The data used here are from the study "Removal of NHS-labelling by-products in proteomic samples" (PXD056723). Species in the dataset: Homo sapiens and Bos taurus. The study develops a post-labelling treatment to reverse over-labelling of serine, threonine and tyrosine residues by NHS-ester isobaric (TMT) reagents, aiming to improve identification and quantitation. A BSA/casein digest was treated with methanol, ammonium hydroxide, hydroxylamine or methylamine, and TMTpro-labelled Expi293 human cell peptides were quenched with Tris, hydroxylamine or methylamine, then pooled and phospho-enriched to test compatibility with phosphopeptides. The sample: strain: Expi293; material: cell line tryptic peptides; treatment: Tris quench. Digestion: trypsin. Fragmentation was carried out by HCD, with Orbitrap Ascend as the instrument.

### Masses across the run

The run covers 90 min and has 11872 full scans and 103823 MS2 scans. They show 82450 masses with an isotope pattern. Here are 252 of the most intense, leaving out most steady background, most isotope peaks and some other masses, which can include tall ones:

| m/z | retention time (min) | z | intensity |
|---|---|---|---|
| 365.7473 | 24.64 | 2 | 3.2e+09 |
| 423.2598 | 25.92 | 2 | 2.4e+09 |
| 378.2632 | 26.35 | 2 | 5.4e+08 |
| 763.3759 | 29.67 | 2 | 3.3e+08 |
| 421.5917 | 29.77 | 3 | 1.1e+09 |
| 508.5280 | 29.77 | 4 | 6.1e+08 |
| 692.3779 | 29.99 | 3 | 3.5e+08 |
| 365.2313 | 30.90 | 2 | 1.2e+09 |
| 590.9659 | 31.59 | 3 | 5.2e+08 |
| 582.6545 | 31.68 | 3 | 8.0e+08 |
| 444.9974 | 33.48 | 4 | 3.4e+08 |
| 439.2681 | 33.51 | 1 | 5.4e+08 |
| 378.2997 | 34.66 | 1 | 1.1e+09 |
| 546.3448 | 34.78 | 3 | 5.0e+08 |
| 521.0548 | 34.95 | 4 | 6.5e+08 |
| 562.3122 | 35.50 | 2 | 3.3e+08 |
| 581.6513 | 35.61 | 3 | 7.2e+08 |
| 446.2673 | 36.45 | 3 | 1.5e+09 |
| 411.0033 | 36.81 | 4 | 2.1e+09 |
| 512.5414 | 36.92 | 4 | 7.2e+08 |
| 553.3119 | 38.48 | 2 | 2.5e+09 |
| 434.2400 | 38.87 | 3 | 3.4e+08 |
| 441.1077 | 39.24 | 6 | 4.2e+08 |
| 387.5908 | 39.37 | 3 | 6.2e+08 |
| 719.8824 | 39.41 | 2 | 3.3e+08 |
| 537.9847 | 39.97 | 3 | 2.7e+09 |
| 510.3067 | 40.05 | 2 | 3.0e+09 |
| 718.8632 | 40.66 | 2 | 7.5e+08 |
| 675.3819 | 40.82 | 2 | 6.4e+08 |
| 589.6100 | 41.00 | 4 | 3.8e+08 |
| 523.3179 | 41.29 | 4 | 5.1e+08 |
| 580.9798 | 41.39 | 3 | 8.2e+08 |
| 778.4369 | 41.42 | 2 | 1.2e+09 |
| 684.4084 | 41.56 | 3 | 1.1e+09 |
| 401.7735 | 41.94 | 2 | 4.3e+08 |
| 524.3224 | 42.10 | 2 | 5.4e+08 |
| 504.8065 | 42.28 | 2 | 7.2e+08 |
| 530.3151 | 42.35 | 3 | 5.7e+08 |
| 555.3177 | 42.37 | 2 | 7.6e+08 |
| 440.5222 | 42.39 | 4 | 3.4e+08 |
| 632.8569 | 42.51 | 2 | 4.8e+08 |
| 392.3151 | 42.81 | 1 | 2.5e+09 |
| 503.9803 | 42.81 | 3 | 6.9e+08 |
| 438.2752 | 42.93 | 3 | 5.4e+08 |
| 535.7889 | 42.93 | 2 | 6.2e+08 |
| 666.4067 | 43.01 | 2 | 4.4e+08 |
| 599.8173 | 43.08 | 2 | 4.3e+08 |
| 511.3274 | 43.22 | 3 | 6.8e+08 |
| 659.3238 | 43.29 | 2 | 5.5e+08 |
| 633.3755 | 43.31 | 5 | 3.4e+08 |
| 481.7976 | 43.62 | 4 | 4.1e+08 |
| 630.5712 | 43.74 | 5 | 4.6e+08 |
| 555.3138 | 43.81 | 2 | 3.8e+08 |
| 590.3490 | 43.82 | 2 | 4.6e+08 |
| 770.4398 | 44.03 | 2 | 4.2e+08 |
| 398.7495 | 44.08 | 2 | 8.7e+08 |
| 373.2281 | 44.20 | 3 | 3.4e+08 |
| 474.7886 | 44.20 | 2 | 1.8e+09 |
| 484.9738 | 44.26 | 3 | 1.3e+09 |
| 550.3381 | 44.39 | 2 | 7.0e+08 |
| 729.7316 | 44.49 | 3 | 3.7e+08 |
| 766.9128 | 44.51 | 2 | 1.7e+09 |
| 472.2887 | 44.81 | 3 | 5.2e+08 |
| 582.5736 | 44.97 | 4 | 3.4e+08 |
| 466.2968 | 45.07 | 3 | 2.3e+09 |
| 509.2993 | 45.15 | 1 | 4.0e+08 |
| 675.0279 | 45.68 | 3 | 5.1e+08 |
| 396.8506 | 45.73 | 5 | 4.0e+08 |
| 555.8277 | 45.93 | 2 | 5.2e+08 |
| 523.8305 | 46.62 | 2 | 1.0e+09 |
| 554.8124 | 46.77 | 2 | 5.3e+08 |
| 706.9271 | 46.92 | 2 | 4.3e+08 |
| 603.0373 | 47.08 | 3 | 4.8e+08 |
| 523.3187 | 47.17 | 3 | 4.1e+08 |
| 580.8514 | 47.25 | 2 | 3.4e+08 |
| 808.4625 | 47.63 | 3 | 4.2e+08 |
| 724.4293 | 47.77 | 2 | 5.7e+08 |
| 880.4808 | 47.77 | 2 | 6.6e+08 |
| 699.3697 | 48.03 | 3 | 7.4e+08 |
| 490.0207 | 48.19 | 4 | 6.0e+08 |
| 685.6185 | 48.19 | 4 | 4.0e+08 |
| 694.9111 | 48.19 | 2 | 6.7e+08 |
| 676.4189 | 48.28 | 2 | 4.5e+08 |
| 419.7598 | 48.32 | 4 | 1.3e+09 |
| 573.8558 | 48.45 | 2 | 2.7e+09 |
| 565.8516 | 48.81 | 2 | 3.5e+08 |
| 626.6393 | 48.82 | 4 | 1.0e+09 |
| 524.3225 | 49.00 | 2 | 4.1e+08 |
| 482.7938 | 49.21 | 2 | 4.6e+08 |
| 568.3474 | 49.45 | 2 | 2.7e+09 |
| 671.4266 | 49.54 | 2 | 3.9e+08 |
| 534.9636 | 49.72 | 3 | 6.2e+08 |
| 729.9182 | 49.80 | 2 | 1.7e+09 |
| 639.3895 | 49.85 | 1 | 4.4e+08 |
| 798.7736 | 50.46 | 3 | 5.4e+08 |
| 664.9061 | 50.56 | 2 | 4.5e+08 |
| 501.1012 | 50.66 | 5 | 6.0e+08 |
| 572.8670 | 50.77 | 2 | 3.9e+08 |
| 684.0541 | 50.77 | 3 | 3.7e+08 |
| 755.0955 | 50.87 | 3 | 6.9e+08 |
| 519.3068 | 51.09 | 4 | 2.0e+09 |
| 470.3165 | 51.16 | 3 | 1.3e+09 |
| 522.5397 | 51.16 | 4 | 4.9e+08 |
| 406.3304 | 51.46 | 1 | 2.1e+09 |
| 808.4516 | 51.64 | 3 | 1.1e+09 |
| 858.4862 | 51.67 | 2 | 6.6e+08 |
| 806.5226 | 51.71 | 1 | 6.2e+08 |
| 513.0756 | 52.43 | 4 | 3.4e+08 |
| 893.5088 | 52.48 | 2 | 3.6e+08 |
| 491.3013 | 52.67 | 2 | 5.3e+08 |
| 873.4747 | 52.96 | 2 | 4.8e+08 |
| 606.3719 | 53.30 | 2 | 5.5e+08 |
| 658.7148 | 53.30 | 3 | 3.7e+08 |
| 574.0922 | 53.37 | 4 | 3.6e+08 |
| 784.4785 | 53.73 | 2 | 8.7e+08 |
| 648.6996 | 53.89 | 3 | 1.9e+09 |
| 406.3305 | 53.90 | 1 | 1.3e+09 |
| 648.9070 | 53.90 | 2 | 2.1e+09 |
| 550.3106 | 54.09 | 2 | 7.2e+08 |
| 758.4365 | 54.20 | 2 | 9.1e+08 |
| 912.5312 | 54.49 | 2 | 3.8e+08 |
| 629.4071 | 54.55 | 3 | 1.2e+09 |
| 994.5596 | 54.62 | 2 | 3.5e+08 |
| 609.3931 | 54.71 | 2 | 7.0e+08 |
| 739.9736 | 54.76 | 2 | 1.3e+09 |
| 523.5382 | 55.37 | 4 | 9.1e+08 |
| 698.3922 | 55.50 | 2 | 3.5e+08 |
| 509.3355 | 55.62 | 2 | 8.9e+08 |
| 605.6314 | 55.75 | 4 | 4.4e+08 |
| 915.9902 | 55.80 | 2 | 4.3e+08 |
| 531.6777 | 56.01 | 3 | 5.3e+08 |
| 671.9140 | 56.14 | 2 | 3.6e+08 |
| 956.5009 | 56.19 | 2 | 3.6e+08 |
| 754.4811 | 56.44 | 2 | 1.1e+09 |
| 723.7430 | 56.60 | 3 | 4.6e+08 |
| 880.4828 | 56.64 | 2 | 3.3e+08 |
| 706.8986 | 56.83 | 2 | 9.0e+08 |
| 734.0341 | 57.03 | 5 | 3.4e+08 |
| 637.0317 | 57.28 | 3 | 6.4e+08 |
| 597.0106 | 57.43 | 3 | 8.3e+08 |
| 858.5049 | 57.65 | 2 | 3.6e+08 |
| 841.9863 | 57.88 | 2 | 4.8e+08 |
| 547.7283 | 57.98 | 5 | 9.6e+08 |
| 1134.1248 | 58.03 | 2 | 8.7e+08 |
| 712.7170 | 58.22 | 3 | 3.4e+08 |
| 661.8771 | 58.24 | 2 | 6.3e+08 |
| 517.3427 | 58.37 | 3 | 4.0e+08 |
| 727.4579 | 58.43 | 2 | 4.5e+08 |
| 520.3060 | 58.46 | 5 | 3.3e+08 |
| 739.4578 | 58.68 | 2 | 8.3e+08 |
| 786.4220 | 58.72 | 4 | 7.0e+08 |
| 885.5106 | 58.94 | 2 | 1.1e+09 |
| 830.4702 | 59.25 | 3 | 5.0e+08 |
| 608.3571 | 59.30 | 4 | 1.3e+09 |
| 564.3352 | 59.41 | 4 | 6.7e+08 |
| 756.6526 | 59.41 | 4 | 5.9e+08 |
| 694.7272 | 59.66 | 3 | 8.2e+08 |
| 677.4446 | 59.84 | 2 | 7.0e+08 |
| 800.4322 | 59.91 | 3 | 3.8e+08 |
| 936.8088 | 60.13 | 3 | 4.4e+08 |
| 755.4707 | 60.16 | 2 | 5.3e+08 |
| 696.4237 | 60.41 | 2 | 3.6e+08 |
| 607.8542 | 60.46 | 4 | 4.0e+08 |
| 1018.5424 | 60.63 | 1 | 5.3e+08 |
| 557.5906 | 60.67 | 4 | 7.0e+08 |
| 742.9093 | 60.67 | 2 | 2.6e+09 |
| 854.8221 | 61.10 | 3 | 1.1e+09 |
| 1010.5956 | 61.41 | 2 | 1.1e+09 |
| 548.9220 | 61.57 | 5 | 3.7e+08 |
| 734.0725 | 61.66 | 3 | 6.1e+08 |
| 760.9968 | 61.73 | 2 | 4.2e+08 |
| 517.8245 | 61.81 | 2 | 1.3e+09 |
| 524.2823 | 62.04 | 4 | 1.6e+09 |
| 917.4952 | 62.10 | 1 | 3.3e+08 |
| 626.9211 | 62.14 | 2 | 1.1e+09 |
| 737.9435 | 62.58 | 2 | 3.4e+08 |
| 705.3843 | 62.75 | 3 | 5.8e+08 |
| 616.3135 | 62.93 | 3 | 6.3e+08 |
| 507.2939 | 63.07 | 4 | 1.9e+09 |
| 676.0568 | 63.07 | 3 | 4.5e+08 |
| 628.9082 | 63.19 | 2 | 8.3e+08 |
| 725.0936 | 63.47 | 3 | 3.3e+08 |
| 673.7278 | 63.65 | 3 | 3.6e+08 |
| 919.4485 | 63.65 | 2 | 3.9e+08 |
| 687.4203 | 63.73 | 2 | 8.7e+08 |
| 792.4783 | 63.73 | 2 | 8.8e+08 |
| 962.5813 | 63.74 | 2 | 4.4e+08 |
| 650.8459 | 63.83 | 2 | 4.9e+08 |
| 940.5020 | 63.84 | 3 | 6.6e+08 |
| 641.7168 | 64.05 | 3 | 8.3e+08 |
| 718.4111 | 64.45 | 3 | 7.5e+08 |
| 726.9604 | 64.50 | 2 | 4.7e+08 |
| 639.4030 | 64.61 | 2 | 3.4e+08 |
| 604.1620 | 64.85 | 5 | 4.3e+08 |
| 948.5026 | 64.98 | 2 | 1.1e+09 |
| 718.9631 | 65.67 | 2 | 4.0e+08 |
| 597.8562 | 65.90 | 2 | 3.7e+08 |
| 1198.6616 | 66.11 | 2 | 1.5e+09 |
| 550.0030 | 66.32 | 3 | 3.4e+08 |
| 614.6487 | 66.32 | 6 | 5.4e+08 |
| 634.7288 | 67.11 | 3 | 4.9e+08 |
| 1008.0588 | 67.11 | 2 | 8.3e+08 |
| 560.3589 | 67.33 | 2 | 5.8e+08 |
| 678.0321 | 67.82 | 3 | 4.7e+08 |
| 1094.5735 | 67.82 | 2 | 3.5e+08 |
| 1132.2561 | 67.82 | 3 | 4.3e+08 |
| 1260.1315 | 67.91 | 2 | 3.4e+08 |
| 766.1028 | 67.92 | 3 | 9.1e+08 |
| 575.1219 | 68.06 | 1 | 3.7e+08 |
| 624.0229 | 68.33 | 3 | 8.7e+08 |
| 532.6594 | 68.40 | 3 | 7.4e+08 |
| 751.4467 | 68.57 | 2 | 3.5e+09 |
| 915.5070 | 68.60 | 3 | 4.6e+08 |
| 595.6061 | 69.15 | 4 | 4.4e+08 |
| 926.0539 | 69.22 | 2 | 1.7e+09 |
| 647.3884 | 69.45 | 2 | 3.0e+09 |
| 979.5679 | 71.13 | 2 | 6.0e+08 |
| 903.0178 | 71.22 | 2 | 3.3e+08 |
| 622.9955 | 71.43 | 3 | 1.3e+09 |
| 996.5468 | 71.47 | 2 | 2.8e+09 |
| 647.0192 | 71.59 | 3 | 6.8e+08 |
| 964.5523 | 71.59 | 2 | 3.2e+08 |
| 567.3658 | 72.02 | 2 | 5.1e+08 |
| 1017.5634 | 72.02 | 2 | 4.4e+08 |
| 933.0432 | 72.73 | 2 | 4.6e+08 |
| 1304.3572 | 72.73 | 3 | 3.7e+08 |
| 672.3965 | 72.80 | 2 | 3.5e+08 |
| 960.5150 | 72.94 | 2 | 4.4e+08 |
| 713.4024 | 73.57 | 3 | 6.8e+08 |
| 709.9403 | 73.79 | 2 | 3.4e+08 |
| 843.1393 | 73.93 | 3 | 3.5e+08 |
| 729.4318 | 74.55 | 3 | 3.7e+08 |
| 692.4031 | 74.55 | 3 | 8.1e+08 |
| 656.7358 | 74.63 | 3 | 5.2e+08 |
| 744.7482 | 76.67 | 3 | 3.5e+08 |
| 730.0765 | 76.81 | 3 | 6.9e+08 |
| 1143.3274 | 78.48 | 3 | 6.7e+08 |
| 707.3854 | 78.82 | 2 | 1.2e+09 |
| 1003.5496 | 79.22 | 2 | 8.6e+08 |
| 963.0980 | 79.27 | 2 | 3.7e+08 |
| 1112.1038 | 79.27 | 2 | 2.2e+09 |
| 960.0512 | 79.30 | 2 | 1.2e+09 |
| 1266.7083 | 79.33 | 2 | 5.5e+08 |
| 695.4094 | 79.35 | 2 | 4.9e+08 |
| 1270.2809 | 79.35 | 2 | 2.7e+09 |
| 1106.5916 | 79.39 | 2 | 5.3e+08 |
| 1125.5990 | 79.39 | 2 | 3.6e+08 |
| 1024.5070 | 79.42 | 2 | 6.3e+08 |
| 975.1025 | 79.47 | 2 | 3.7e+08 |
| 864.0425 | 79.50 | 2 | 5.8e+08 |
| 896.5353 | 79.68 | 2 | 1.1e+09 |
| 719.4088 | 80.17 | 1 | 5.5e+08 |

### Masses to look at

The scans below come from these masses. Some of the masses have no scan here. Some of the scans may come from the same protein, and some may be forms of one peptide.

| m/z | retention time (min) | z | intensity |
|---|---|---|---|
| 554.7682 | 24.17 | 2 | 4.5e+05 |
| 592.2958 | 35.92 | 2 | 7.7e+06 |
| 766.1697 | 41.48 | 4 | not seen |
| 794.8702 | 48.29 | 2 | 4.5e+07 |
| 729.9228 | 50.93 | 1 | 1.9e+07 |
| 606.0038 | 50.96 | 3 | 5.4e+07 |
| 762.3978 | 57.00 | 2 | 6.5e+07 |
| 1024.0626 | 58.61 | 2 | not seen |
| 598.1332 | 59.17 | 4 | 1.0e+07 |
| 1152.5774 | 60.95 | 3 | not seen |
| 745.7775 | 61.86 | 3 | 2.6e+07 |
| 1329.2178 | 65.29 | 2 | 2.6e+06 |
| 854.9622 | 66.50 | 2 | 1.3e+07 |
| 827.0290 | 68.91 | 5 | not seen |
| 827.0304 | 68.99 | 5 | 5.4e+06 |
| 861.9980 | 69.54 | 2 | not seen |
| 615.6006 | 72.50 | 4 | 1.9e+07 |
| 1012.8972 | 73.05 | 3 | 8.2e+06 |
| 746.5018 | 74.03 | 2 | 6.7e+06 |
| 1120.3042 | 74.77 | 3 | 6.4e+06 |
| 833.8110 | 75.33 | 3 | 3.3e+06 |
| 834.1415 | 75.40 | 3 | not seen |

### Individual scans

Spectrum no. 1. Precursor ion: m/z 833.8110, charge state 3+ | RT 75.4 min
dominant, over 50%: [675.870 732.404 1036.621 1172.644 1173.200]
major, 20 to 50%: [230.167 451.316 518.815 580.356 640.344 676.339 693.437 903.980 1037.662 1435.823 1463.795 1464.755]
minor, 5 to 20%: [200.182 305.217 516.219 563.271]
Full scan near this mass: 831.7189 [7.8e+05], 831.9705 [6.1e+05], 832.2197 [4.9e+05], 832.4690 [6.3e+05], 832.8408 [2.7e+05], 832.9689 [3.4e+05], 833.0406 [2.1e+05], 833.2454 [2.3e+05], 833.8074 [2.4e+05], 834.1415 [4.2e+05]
Fragment annotation:
* 451.316 = y1 +K(tmtpro)
* 580.356 = y2 +E
* 693.437 = y3 +I
* 1036.621 = y6 +PFV
* 518.815 = y6++
* 640.344 = b9++
* 1463.795 = b11 +AI
* 732.404 = b11++
Candidate peptides:
* (tmtpro)-FSARPSSIEAIPFVIEK(tmtpro)	0.90
From: 2-hydroxyacyl-CoA lyase 1 (HACL1, Q9UJ83)

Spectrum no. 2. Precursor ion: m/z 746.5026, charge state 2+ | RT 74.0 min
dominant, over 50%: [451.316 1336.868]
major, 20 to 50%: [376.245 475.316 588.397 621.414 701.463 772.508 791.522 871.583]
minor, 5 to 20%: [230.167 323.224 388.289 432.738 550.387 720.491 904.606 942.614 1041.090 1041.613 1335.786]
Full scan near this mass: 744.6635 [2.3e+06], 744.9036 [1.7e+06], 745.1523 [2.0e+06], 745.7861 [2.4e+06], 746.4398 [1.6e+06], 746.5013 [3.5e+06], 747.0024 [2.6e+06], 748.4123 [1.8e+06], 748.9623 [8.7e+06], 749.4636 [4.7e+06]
Fragment annotation:
* 451.316 = y1 +K(tmtpro)
* 550.387 = y2 +V
* 621.414 = y3 +A
* 720.491 = y4 +V
* 791.522 = y5 +A
* 904.606 = y6 +L
* 376.245 = b1 +(tmtpro)-A
* 475.316 = b2 +V
* 588.397 = b3 +L
* 772.508 = b5 +LA
* 871.583 = b6 +V
* 942.614 = b7 +A
Candidate peptides:
* (tmtpro)-AVLLAVAVK(tmtpro)	0.99
From: Proteasome assembly chaperone 3 (PSMG3, Q9BT73)

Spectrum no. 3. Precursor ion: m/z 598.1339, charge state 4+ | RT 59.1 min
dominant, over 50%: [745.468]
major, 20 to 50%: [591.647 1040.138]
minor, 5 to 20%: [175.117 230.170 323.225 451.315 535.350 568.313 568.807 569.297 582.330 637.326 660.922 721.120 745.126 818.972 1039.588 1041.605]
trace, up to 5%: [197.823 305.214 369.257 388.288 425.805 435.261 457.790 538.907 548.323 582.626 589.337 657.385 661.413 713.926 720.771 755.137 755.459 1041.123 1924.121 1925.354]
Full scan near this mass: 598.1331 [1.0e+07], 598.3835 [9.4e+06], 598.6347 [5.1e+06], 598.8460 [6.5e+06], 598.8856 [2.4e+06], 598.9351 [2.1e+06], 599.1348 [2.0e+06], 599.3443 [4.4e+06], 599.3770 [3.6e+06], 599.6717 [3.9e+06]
Fragment annotation:
* 451.315 = y1 +K(tmtpro)
* 535.350 = y3++ +WK(tmtpro)
* 657.385 = y5++ +ED
* 713.926 = y6++ +I
* 369.257 = b1++ +(tmtpro)-K(tmtpro)
* 425.805 = b2++ +I
* 660.922 = b6++
* 305.214 = cleaved tag
Candidate peptides:
* (tmtpro)-K(tmtpro)ILIEDWK(tmtpro)K(tmtpro)	0.90
From: Glucosidase 2 subunit beta (PRKCSH, P14314)

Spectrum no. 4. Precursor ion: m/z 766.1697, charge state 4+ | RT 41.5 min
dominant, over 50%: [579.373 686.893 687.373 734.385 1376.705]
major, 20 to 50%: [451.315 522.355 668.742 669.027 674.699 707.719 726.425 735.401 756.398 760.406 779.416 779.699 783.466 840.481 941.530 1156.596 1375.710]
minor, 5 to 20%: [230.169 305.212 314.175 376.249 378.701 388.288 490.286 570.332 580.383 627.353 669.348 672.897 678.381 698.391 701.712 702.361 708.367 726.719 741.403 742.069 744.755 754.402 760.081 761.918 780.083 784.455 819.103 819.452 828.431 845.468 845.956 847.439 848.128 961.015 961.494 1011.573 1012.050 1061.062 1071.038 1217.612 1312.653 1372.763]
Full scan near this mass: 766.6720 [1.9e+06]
Fragment annotation:
* 451.315 = y1 +K(tmtpro)
* 522.355 = y2 +A
* 579.373 = y3 +G
* 783.466 = y5 +GF
* 840.481 = y6 +G
* 941.530 = y7 +T
* 845.468 = y15++
* 490.286 = b2 +(tmtpro)-GQ
* 627.353 = b3 +H
* 314.175 = b3++
* 756.398 = b4 +E
* 378.701 = b4++
* 1372.763 = b7 +PSK(tmtpro)
* 686.893 = b7++
* 735.401 = b8++ +P
* 961.015 = b13++
* 674.699 = b14+++ +T
* 1061.062 = b15++ +V
* 707.719 = b15+++
* 741.403 = b16+++ +T
* 760.406 = b17+++ +G
* 779.416 = b18+++ +G
* 828.431 = b19+++ +F
* 847.439 = b20+++ +G
* 678.381 = b7-NH3++
* 726.425 = b8-H2O++
* 761.918 = p-NH3++++
* 305.212 = cleaved tag
Candidate peptides:
* (tmtpro)-GQHEPSK(tmtpro)PPPAGETVTGGFGAK(tmtpro)	0.99
From: Coiled-coil domain-containing protein 86 (CCDC86, Q9H6F5)

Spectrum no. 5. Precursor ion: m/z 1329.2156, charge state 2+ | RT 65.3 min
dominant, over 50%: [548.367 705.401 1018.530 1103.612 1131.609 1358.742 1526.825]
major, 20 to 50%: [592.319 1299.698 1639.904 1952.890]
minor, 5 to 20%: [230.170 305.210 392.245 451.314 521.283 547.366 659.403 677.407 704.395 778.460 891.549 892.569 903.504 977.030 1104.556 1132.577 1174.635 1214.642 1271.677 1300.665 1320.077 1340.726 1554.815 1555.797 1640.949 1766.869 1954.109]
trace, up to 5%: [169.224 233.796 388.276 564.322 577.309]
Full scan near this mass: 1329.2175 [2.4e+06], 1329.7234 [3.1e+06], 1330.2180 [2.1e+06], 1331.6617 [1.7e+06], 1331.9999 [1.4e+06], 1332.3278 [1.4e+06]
Fragment annotation:
* 451.314 = y1 +K(tmtpro)
* 548.367 = y2 +P
* 677.407 = y3 +E
* 778.460 = y4 +T
* 891.549 = y5 +L
* 1103.612 = y7 +PD
* 1358.742 = y10 +PSA
* 1526.825 = y12 +PA
* 1639.904 = y13 +L
* 977.030 = y16++ +PTD
* 392.245 = b1 +(tmtpro)-S
* 521.283 = b2 +E
* 592.319 = b3 +A
* 705.401 = b4 +L
* 903.504 = b6 +PT
* 1018.530 = b7 +D
* 1131.609 = b8 +L
* 1299.698 = b10 +PA
* 1554.815 = b13 +PSA
* 659.403 = y3-H2O
* 1340.726 = y10-H2O
* 564.322 = a3
* 305.210 = cleaved tag
Candidate peptides:
* (tmtpro)-SEALPTDLPAPSAPDLTEPK(tmtpro)	0.99
From: Glucosidase 2 subunit beta (PRKCSH, P14314)

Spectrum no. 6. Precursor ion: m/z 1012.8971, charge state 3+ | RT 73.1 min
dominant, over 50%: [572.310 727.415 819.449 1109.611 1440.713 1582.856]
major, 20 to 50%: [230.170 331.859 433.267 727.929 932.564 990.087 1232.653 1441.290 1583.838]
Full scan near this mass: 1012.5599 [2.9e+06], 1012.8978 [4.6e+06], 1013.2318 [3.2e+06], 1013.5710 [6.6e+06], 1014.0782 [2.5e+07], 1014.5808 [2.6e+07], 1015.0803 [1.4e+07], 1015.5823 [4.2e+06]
Fragment annotation:
* 572.310 = y5
* 1582.856 = y14
* 433.267 = b1 +(tmtpro)-Q
* 819.449 = b5
* 727.415 = b8++ +TTK(tmtpro)
* 932.564 = b12++
Candidate peptides:
* (tmtpro)-QSLADTTK(tmtpro)PSLINIMIEPQATR with an M+1 precursor	0.55
From: 2-hydroxyacyl-CoA lyase 1 (HACL1, Q9UJ83), if the peptide is right

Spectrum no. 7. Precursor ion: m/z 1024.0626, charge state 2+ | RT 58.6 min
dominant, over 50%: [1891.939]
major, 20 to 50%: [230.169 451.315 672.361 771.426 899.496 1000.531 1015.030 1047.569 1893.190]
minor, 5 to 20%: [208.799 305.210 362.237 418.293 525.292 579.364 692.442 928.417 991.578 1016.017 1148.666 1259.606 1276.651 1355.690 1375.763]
Fragment annotation:
* 451.315 = y1 +K(tmtpro)
* 579.364 = y2 +Q
* 1148.666 = y7
* 1375.763 = y9 +VQ
* 362.237 = b1 +(tmtpro)-G
* 525.292 = b2 +Y
* 672.361 = b3 +F
* 771.426 = b4 +V
* 899.496 = b5 +Q
* 1000.531 = b6 +T
* 1355.690 = b9 +PEE
* 305.210 = cleaved tag
Candidate peptides:
* (tmtpro)-GYFVQTPEELQK(tmtpro)	0.99
From: 2-hydroxyacyl-CoA lyase 1 (HACL1, Q9UJ83)

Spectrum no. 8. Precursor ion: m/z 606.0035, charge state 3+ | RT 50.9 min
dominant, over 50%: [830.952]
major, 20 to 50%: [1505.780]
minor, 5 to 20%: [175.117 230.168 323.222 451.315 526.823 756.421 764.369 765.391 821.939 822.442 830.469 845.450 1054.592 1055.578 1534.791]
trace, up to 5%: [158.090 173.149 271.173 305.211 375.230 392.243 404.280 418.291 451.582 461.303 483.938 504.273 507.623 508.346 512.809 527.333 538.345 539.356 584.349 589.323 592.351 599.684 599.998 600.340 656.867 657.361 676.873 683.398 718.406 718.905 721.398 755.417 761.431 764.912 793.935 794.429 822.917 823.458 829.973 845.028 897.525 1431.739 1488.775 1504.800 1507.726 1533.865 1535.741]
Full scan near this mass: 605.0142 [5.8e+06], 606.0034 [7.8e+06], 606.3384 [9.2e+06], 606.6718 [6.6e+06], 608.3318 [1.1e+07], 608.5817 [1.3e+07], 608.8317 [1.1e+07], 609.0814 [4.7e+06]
Fragment annotation:
* 175.117 = y1 +R
* 375.230 = y3 +SI
* 504.273 = y4 +E
* 764.369 = y6 +ME
* 392.243 = b1 +(tmtpro)-S
* 526.823 = b4++ +LK(tmtpro)D
* 592.351 = b5++ +M
* 656.867 = b6++ +E
* 721.398 = b7++ +E
* 764.912 = b8++ +S
* 158.090 = y1-NH3
* 271.173 = y2-NH3
* 599.998 = p-H2O+++
* 600.340 = p-NH3+++
* 305.211 = cleaved tag
Candidate peptides:
* (tmtpro)-SLK(tmtpro)DMEESIR	0.99
From: Glucosidase 2 subunit beta (PRKCSH, P14314)

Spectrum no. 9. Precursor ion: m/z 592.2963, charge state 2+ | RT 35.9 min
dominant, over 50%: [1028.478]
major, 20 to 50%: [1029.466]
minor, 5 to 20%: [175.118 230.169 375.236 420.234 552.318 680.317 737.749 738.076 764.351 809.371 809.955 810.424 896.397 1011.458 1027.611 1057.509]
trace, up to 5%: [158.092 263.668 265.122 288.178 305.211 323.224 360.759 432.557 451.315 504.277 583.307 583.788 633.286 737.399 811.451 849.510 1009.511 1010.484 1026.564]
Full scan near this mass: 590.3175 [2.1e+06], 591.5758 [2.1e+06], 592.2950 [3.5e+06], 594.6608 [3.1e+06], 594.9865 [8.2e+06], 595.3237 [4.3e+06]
Relative to scan 8, the neutral mass is about 632.41 Da lighter. The peaks in common include that scan's y1, y3, y4 and y6.
Fragment annotation:
* 175.118 = y1 +R
* 375.236 = y3 +SI
* 504.277 = y4 +E
* 764.351 = y6 +ME
* 420.234 = b1 +(tmtpro)-D
* 680.317 = b3 +ME
* 809.371 = b4 +E
* 896.397 = b5 +S
* 158.092 = y1-NH3
* 583.307 = p-H2O++
* 583.788 = p-NH3++
* 305.211 = cleaved tag
Candidate peptides:
* (tmtpro)-DMEESIR	0.98
From: Glucosidase 2 subunit beta (PRKCSH, P14314)

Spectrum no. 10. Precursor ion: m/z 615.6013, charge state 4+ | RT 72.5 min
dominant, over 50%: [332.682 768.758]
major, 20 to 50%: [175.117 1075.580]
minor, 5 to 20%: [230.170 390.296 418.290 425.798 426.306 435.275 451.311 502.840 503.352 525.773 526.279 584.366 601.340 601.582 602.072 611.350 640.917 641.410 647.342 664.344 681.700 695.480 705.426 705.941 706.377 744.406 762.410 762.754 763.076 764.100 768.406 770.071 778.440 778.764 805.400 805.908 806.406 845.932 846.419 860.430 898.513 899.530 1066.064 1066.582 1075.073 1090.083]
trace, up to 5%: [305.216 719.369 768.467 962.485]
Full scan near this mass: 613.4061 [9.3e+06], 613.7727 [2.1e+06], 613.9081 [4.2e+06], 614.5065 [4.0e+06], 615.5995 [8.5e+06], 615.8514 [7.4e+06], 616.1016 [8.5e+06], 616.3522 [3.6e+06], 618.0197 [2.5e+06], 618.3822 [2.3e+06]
Fragment annotation:
* 175.117 = y1 +R
* 332.682 = y4++ +WFR
* 525.773 = y8++
* 805.400 = y13++
* 418.290 = b1 +(tmtpro)-L
* 425.798 = b2++ +K(tmtpro)
* 502.840 = b4++ +PG
* 584.366 = b5++ +Y
* 705.426 = b7++ +LE
* 898.513 = b11++
* 390.296 = a1
* 611.350 = p-NH3++++
* 526.279 = y8++ iso1
* 805.908 = y13++ iso1
* 806.406 = y13++ iso2
Candidate peptides:
* (tmtpro)-LK(tmtpro)PGYLEATVDWFRR	0.99
From: Inorganic pyrophosphatase (PPA1, Q15181)

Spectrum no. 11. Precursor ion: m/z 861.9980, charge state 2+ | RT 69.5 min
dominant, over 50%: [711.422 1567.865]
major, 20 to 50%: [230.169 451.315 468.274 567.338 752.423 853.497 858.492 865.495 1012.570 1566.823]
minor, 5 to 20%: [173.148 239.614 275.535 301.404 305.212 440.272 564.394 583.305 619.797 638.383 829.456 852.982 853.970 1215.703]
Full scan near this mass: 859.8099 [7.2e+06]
Fragment annotation:
* 451.315 = y1 +K(tmtpro)
* 711.422 = y3 +PY
* 858.492 = y4 +F
* 468.274 = b1 +(tmtpro)-Y
* 567.338 = b2 +V
* 638.383 = b3 +A
* 752.423 = b4 +N
* 865.495 = b5 +L
* 1012.570 = b6 +F
* 440.272 = a1
* 852.982 = p-H2O++
* 853.497 = p-NH3++
* 305.212 = cleaved tag
Candidate peptides:
* (tmtpro)-YVANLFPYK(tmtpro)	0.90
* (tmtpro)-YVANIFPYK(tmtpro)	0.10
The I/L forms fit the peaks equally well.
From: Inorganic pyrophosphatase (PPA1, Q15181) (or a close relative)

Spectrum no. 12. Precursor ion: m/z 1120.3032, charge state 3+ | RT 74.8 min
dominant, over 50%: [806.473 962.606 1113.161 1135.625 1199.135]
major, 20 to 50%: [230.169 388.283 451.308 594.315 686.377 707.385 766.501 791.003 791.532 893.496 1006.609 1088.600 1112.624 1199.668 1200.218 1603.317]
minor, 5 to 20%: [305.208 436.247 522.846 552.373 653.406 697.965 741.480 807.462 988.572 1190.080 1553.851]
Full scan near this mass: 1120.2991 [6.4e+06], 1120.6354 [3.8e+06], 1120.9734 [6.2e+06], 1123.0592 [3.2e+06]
Fragment annotation:
* 451.308 = y1 +K(tmtpro)
* 552.373 = y2 +T
* 653.406 = y3 +T
* 766.501 = y4 +L
* 962.606 = y6 +PV
* 697.965 = y7++ +K(tmtpro)
* 741.480 = y8++ +S
* 791.003 = y9++ +V
* 1112.624 = y16++
* 436.247 = b1 +(tmtpro)-M
* 594.315 = b3 +GT
* 806.473 = b5 +LV
* 893.496 = b6 +S
* 1006.609 = b7 +L
* 1135.625 = b8 +E
* 1199.135 = b18++
* 988.572 = b7-H2O
Candidate peptides:
* (tmtpro)-MGTLVSLEPSSVASDVSK(tmtpro)PVLTTK(tmtpro)	0.95
* (tmtpro)-MGTLVSLEPSSVTSDVGK(tmtpro)PVLTTK(tmtpro)	0.05
Different peptides fit this precursor.
From: Proteasome assembly chaperone 3 (PSMG3, Q9BT73)

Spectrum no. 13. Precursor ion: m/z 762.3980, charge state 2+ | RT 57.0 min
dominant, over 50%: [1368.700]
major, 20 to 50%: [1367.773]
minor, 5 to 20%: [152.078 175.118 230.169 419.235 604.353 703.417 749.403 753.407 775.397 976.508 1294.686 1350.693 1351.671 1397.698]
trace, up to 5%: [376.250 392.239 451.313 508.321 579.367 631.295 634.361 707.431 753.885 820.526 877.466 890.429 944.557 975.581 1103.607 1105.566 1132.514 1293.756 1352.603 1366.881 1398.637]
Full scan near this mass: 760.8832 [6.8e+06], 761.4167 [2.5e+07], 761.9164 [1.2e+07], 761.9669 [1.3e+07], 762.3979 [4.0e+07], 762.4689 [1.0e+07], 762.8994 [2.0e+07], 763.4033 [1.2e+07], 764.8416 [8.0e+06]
Fragment annotation:
* 175.118 = y1 +R
* 419.235 = y3 +ML
* 775.397 = y6 +QVE
* 890.429 = y7 +D
* 392.239 = b1 +(tmtpro)-S
* 634.361 = b3 +LE
* 749.403 = b4 +D
* 877.466 = b5 +Q
* 976.508 = b6 +V
* 1105.566 = b7 +E
* 753.407 = p-H2O++
* 753.885 = p-NH3++
Candidate peptides:
* (tmtpro)-SLEDQVEMLR	0.99
From: Glucosidase 2 subunit beta (PRKCSH, P14314)

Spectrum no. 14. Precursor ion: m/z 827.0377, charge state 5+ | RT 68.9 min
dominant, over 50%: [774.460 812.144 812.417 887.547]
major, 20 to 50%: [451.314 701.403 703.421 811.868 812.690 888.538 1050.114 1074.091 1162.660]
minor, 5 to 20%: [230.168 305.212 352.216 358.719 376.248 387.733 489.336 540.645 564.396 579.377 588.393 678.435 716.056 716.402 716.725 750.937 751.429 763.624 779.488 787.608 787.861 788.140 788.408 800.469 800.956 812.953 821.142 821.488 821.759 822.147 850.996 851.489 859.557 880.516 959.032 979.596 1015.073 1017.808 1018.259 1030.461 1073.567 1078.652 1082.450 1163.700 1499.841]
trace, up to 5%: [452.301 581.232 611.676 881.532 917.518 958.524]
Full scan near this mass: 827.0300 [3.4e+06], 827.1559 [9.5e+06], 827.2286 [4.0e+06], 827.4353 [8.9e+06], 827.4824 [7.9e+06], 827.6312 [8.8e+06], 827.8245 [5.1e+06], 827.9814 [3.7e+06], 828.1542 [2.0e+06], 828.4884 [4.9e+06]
Fragment annotation:
* 451.314 = y1 +K(tmtpro)
* 579.377 = y2 +Q
* 358.719 = y3++ +H
* 611.676 = y9+++
* 1073.567 = y12++ +PTD
* 716.056 = y12+++
* 376.248 = b1 +(tmtpro)-A
* 489.336 = b2 +I
* 588.393 = b3 +V
* 703.421 = b4 +D
* 774.460 = b5 +A
* 887.547 = b6 +L
* 581.232 = internal PPPC(cam)E
* 305.212 = cleaved tag
Candidate peptides:
* (tmtpro)-AIVDALPPPC(cam)ESAC(cam)TVPTDVDK(tmtpro)WFHHQK(tmtpro)	0.90
From: Inorganic pyrophosphatase (PPA1, Q15181)

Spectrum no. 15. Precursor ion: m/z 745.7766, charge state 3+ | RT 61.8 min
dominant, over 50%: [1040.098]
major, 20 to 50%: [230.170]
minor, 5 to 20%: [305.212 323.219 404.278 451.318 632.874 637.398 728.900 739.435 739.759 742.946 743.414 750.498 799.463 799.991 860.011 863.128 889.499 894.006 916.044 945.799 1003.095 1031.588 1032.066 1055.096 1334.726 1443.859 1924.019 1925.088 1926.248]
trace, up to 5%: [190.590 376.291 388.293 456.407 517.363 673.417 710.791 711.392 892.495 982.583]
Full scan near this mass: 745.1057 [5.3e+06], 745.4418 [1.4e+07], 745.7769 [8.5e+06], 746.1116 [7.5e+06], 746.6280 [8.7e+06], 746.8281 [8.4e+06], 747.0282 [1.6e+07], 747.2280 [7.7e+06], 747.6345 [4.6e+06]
Fragment annotation:
* 451.318 = y1 +K(tmtpro)
* 637.398 = y2 +W
* 673.417 = y5++ +YK(tmtpro)I
* 916.044 = y9++
* 404.278 = b1 +(tmtpro)-V
* 517.363 = b2 +I
* 889.499 = b5 +NEE
* 742.946 = b7++ +YK(tmtpro)
* 799.463 = b8++ +I
* 743.414 = b4-NH3
* 376.291 = a1
* 739.435 = p-H2O+++
* 305.212 = cleaved tag
Candidate peptides:
* (tmtpro)-VINEEYK(tmtpro)IWK(tmtpro) with an M+1 precursor	0.99
From: Histone-binding protein RBBP7 (RBBP7, Q16576) (or a close relative)

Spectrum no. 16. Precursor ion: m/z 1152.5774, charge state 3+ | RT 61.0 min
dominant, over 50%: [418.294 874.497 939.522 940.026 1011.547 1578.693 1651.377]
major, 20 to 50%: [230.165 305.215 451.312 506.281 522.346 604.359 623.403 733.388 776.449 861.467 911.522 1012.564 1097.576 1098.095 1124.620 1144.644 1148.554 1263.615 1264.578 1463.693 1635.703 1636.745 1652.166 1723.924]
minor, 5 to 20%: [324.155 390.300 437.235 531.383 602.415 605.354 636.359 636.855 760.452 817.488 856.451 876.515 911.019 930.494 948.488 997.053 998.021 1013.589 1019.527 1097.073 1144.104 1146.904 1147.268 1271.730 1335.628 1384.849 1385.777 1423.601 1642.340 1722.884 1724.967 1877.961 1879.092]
Fragment annotation:
* 451.312 = y1 +K(tmtpro)
* 522.346 = y2 +A
* 623.403 = y3 +T
* 760.452 = y4 +H
* 817.488 = y5 +G
* 874.497 = y6 +G
* 1011.547 = y7 +H
* 506.281 = y7++
* 1124.620 = y8 +I
* 1271.730 = y9 +F
* 636.359 = y9++
* 911.019 = y14++
* 939.522 = y15++ +G
* 997.053 = y16++ +D
* 1097.073 = y18++ +AE
* 418.294 = b1 +(tmtpro)-I
* 604.359 = b3 +GE
* 733.388 = b4 +E
* 861.467 = b5 +Q
* 948.488 = b6 +S
* 1019.527 = b7 +A
* 1148.554 = b8 +E
* 1263.615 = b9 +D
* 1463.693 = b11 +AE
* 1578.693 = b12 +D
* 1635.703 = b13 +G
* 930.494 = b6-H2O
* 390.300 = a1
* 1146.904 = p-NH3+++
* 324.155 = internal PPE
* 437.235 = internal PPEL
* 636.855 = y9++ iso1
* 911.522 = y14++ iso1
* 940.026 = y15++ iso1
* 1097.576 = y18++ iso1
Candidate peptides:
* (tmtpro)-IGEEQSAEDAEDGPPELLFIHGGHTAK(tmtpro)	0.99
From: Histone-binding protein RBBP7 (RBBP7, Q16576)

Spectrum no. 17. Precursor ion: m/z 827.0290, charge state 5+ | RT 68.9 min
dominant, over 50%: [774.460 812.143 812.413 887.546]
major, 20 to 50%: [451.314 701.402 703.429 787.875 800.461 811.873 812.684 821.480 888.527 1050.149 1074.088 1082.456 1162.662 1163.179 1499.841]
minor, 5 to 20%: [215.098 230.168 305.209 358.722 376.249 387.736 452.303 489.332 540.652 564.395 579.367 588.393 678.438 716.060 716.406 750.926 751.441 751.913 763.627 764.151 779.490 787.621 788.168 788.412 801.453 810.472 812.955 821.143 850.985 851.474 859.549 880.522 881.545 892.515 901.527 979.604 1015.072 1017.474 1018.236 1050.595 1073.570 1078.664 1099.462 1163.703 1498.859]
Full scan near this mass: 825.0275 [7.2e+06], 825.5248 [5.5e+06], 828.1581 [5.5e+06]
The same precursor as scan 14 and at about the same time. The peaks in common include scan 14's b4, b5, b6, y1, y2, y3++, y12++ and y12+++.
Fragment annotation:
* 451.314 = y1 +K(tmtpro)
* 579.367 = y2 +Q
* 358.722 = y3++ +H
* 1073.570 = y12++
* 716.060 = y12+++
* 376.249 = b1 +(tmtpro)-A
* 489.332 = b2 +I
* 588.393 = b3 +V
* 703.429 = b4 +D
* 774.460 = b5 +A
* 887.546 = b6 +L
* 801.453 = y7-NH3++
* 859.549 = a6
* 305.209 = cleaved tag
Candidate peptides:
* (tmtpro)-AIVDALPPPC(cam)ESAC(cam)TVPTDVDK(tmtpro)WFHHQK(tmtpro)	0.90
From: Inorganic pyrophosphatase (PPA1, Q15181)
Probable co-eluting peptide: (tmtpro)-FK(tmtpro)GPFTDVVTTNLK(tmtpro) (3+), giving y3 678.438, y4 779.490, y6 979.604, y7 1078.664

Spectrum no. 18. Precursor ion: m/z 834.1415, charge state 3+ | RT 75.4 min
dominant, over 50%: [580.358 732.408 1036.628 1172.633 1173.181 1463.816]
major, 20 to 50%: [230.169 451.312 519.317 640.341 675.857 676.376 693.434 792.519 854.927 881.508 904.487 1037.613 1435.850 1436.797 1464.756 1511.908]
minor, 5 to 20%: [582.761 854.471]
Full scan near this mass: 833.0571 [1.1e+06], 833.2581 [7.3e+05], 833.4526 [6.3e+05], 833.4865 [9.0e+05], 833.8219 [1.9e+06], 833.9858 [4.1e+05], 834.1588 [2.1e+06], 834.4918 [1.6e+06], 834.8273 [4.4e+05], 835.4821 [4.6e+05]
Fragment annotation:
* 451.312 = y1 +K(tmtpro)
* 580.358 = y2 +E
* 693.434 = y3 +I
* 792.519 = y4 +V
* 1036.628 = y6 +PF
* 640.341 = b9++
* 675.857 = b10++ +A
* 1463.816 = b11 +I
* 732.408 = b11++
* 854.471 = b13++ +PF
Candidate peptides:
* (tmtpro)-FSARPSSIEAIPFVIEK(tmtpro) with an M+1 precursor	0.90
From: 2-hydroxyacyl-CoA lyase 1 (HACL1, Q9UJ83)

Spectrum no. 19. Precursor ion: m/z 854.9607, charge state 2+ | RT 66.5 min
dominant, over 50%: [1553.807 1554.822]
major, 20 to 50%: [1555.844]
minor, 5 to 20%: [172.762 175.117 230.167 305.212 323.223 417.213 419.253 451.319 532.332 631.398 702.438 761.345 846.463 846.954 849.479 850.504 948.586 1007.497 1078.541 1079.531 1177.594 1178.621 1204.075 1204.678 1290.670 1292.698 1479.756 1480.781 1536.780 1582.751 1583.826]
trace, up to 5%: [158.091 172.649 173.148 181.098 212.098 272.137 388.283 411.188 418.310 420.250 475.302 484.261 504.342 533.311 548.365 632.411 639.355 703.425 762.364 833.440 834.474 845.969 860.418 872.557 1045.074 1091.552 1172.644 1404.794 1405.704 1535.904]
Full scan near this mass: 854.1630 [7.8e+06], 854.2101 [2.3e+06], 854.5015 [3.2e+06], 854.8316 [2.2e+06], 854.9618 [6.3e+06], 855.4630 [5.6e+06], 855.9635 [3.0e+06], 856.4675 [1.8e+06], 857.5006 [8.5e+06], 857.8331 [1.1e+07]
Fragment annotation:
* 175.117 = y1 +R
* 417.213 = y4 +AGN
* 761.345 = y7 +SQE
* 860.418 = y8 +V
* 1007.497 = y9 +F
* 1078.541 = y10 +A
* 1177.594 = y11 +V
* 1290.670 = y12 +L
* 419.253 = b1 +(tmtpro)-N
* 532.332 = b2 +L
* 631.398 = b3 +V
* 702.438 = b4 +A
* 948.586 = b6 +FV
* 1292.698 = b9 +SQE
* 158.091 = y1-NH3
* 272.137 = y2-NH3
* 504.342 = a2
* 845.969 = p-H2O++
* 846.463 = p-NH3++
* 305.212 = cleaved tag
Candidate peptides:
* (tmtpro)-NLVAFVSQEAGNR	0.99
From: Proteasome assembly chaperone 3 (PSMG3, Q9BT73)

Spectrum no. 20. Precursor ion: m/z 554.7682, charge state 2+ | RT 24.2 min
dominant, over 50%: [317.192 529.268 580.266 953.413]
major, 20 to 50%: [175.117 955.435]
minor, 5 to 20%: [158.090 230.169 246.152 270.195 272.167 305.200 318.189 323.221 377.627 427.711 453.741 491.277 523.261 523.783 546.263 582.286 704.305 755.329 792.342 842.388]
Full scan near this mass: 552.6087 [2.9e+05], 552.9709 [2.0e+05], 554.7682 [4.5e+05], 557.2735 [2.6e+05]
Fragment annotation:
* 175.117 = y1 +R
* 246.152 = y2 +A
* 317.192 = y3 +A
* 529.268 = y5 +PD
* 580.266 = b2 +(tmtpro)-C(cam)D
* 792.342 = b4 +PD
* 158.090 = y1-NH3
Candidate peptides:
* (tmtpro)-C(cam)DPDAAR	0.98
From: Inorganic pyrophosphatase (PPA1, Q15181)

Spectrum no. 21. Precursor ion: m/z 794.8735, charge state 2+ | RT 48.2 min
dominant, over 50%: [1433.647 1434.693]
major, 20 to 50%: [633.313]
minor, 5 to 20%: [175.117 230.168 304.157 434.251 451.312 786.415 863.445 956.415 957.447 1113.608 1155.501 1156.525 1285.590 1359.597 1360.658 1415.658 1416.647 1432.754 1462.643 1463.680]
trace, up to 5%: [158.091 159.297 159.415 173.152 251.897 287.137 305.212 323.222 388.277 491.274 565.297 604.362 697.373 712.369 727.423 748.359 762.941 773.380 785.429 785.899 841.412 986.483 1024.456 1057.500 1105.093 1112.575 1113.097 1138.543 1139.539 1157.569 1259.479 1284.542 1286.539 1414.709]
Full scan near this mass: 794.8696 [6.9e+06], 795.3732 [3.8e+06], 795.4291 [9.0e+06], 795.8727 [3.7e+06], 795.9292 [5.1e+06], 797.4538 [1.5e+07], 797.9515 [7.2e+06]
Fragment annotation:
* 175.117 = y1 +R
* 304.157 = y2 +E
* 633.313 = y5 +TVE
* 748.359 = y6 +D
* 1024.456 = y8 +FE
* 1155.501 = y9 +M
* 434.251 = b1 +(tmtpro)-E
* 565.297 = b2 +M
* 712.369 = b3 +F
* 841.412 = b4 +E
* 1057.500 = b6 +DT
* 1285.590 = b8 +VE
* 158.091 = y1-NH3
* 287.137 = y2-NH3
* 1138.543 = b7-H2O
* 305.212 = cleaved tag
Candidate peptides:
* (tmtpro)-EMFEDTVEER	0.99
From: Histone-binding protein RBBP7 (RBBP7, Q16576)

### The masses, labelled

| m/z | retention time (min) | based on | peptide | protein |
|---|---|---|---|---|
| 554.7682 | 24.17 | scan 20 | (tmtpro)-C(cam)DPDAAR | PPA1 |
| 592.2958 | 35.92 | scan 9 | (tmtpro)-DMEESIR | PRKCSH |
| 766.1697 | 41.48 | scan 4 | (tmtpro)-GQHEPSK(tmtpro)PPPAGETVTGGFGAK(tmtpro) | CCDC86 |
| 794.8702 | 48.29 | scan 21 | (tmtpro)-EMFEDTVEER | RBBP7 |
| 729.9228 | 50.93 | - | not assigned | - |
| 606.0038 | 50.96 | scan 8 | (tmtpro)-SLK(tmtpro)DMEESIR | PRKCSH |
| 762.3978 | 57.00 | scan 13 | (tmtpro)-SLEDQVEMLR | PRKCSH |
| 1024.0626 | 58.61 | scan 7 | (tmtpro)-GYFVQTPEELQK(tmtpro) | HACL1 |
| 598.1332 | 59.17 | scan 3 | (tmtpro)-K(tmtpro)ILIEDWK(tmtpro)K(tmtpro) | PRKCSH |
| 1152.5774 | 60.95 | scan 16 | (tmtpro)-IGEEQSAEDAEDGPPELLFIHGGHTAK(tmtpro) | RBBP7 |
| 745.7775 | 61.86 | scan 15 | (tmtpro)-VINEEYK(tmtpro)IWK(tmtpro) with an M+1 precursor | RBBP7 (or a close relative) |
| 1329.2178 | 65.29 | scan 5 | (tmtpro)-SEALPTDLPAPSAPDLTEPK(tmtpro) | PRKCSH |
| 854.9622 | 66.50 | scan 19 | (tmtpro)-NLVAFVSQEAGNR | PSMG3 |
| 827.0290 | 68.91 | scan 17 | (tmtpro)-AIVDALPPPC(cam)ESAC(cam)TVPTDVDK(tmtpro)WFHHQK(tmtpro) | PPA1 |
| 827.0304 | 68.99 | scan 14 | (tmtpro)-AIVDALPPPC(cam)ESAC(cam)TVPTDVDK(tmtpro)WFHHQK(tmtpro) | PPA1 |
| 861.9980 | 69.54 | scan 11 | (tmtpro)-YVANLFPYK(tmtpro) | PPA1 (or a close relative) |
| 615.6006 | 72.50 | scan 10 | (tmtpro)-LK(tmtpro)PGYLEATVDWFRR | PPA1 |
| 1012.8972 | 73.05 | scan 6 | (tmtpro)-QSLADTTK(tmtpro)PSLINIMIEPQATR with an M+1 precursor (uncertain) | HACL1, if the peptide is right |
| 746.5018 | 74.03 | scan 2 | (tmtpro)-AVLLAVAVK(tmtpro) | PSMG3 |
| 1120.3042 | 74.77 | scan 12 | (tmtpro)-MGTLVSLEPSSVASDVSK(tmtpro)PVLTTK(tmtpro) | PSMG3 |
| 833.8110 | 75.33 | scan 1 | (tmtpro)-FSARPSSIEAIPFVIEK(tmtpro) | HACL1 |
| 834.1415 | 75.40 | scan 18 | (tmtpro)-FSARPSSIEAIPFVIEK(tmtpro) with an M+1 precursor | HACL1 |

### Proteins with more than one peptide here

- Scans 1, 7 and 18: 2 peptides of 2-hydroxyacyl-CoA lyase 1 (HACL1, Q9UJ83). These scans cover residues 137-153 and 529-540 of its 578 residues. Scan 6 may belong here too.
- Scans 2, 12 and 19: 3 peptides of Proteasome assembly chaperone 3 (PSMG3, Q9BT73). These scans cover residues 42-65 and 81-102 of its 122 residues.
- Scans 3, 5, 8, 9 and 13: 5 peptides of Glucosidase 2 subunit beta (PRKCSH, P14314). These scans cover residues 142-150, 168-177, 282-301 and 383-392 of its 528 residues.
- Scans 10, 11, 14, 17 and 20: 4 peptides of Inorganic pyrophosphatase (PPA1, Q15181). These scans cover residues 80-88, 178-192 and 254-288 of its 289 residues. 1 of the peptides could also come from a close relative.
- Scans 15, 16 and 21: 3 peptides of Histone-binding protein RBBP7 (RBBP7, Q16576). These scans cover residues 5-24 and 349-375 of its 425 residues. 1 of the peptides could also come from a close relative.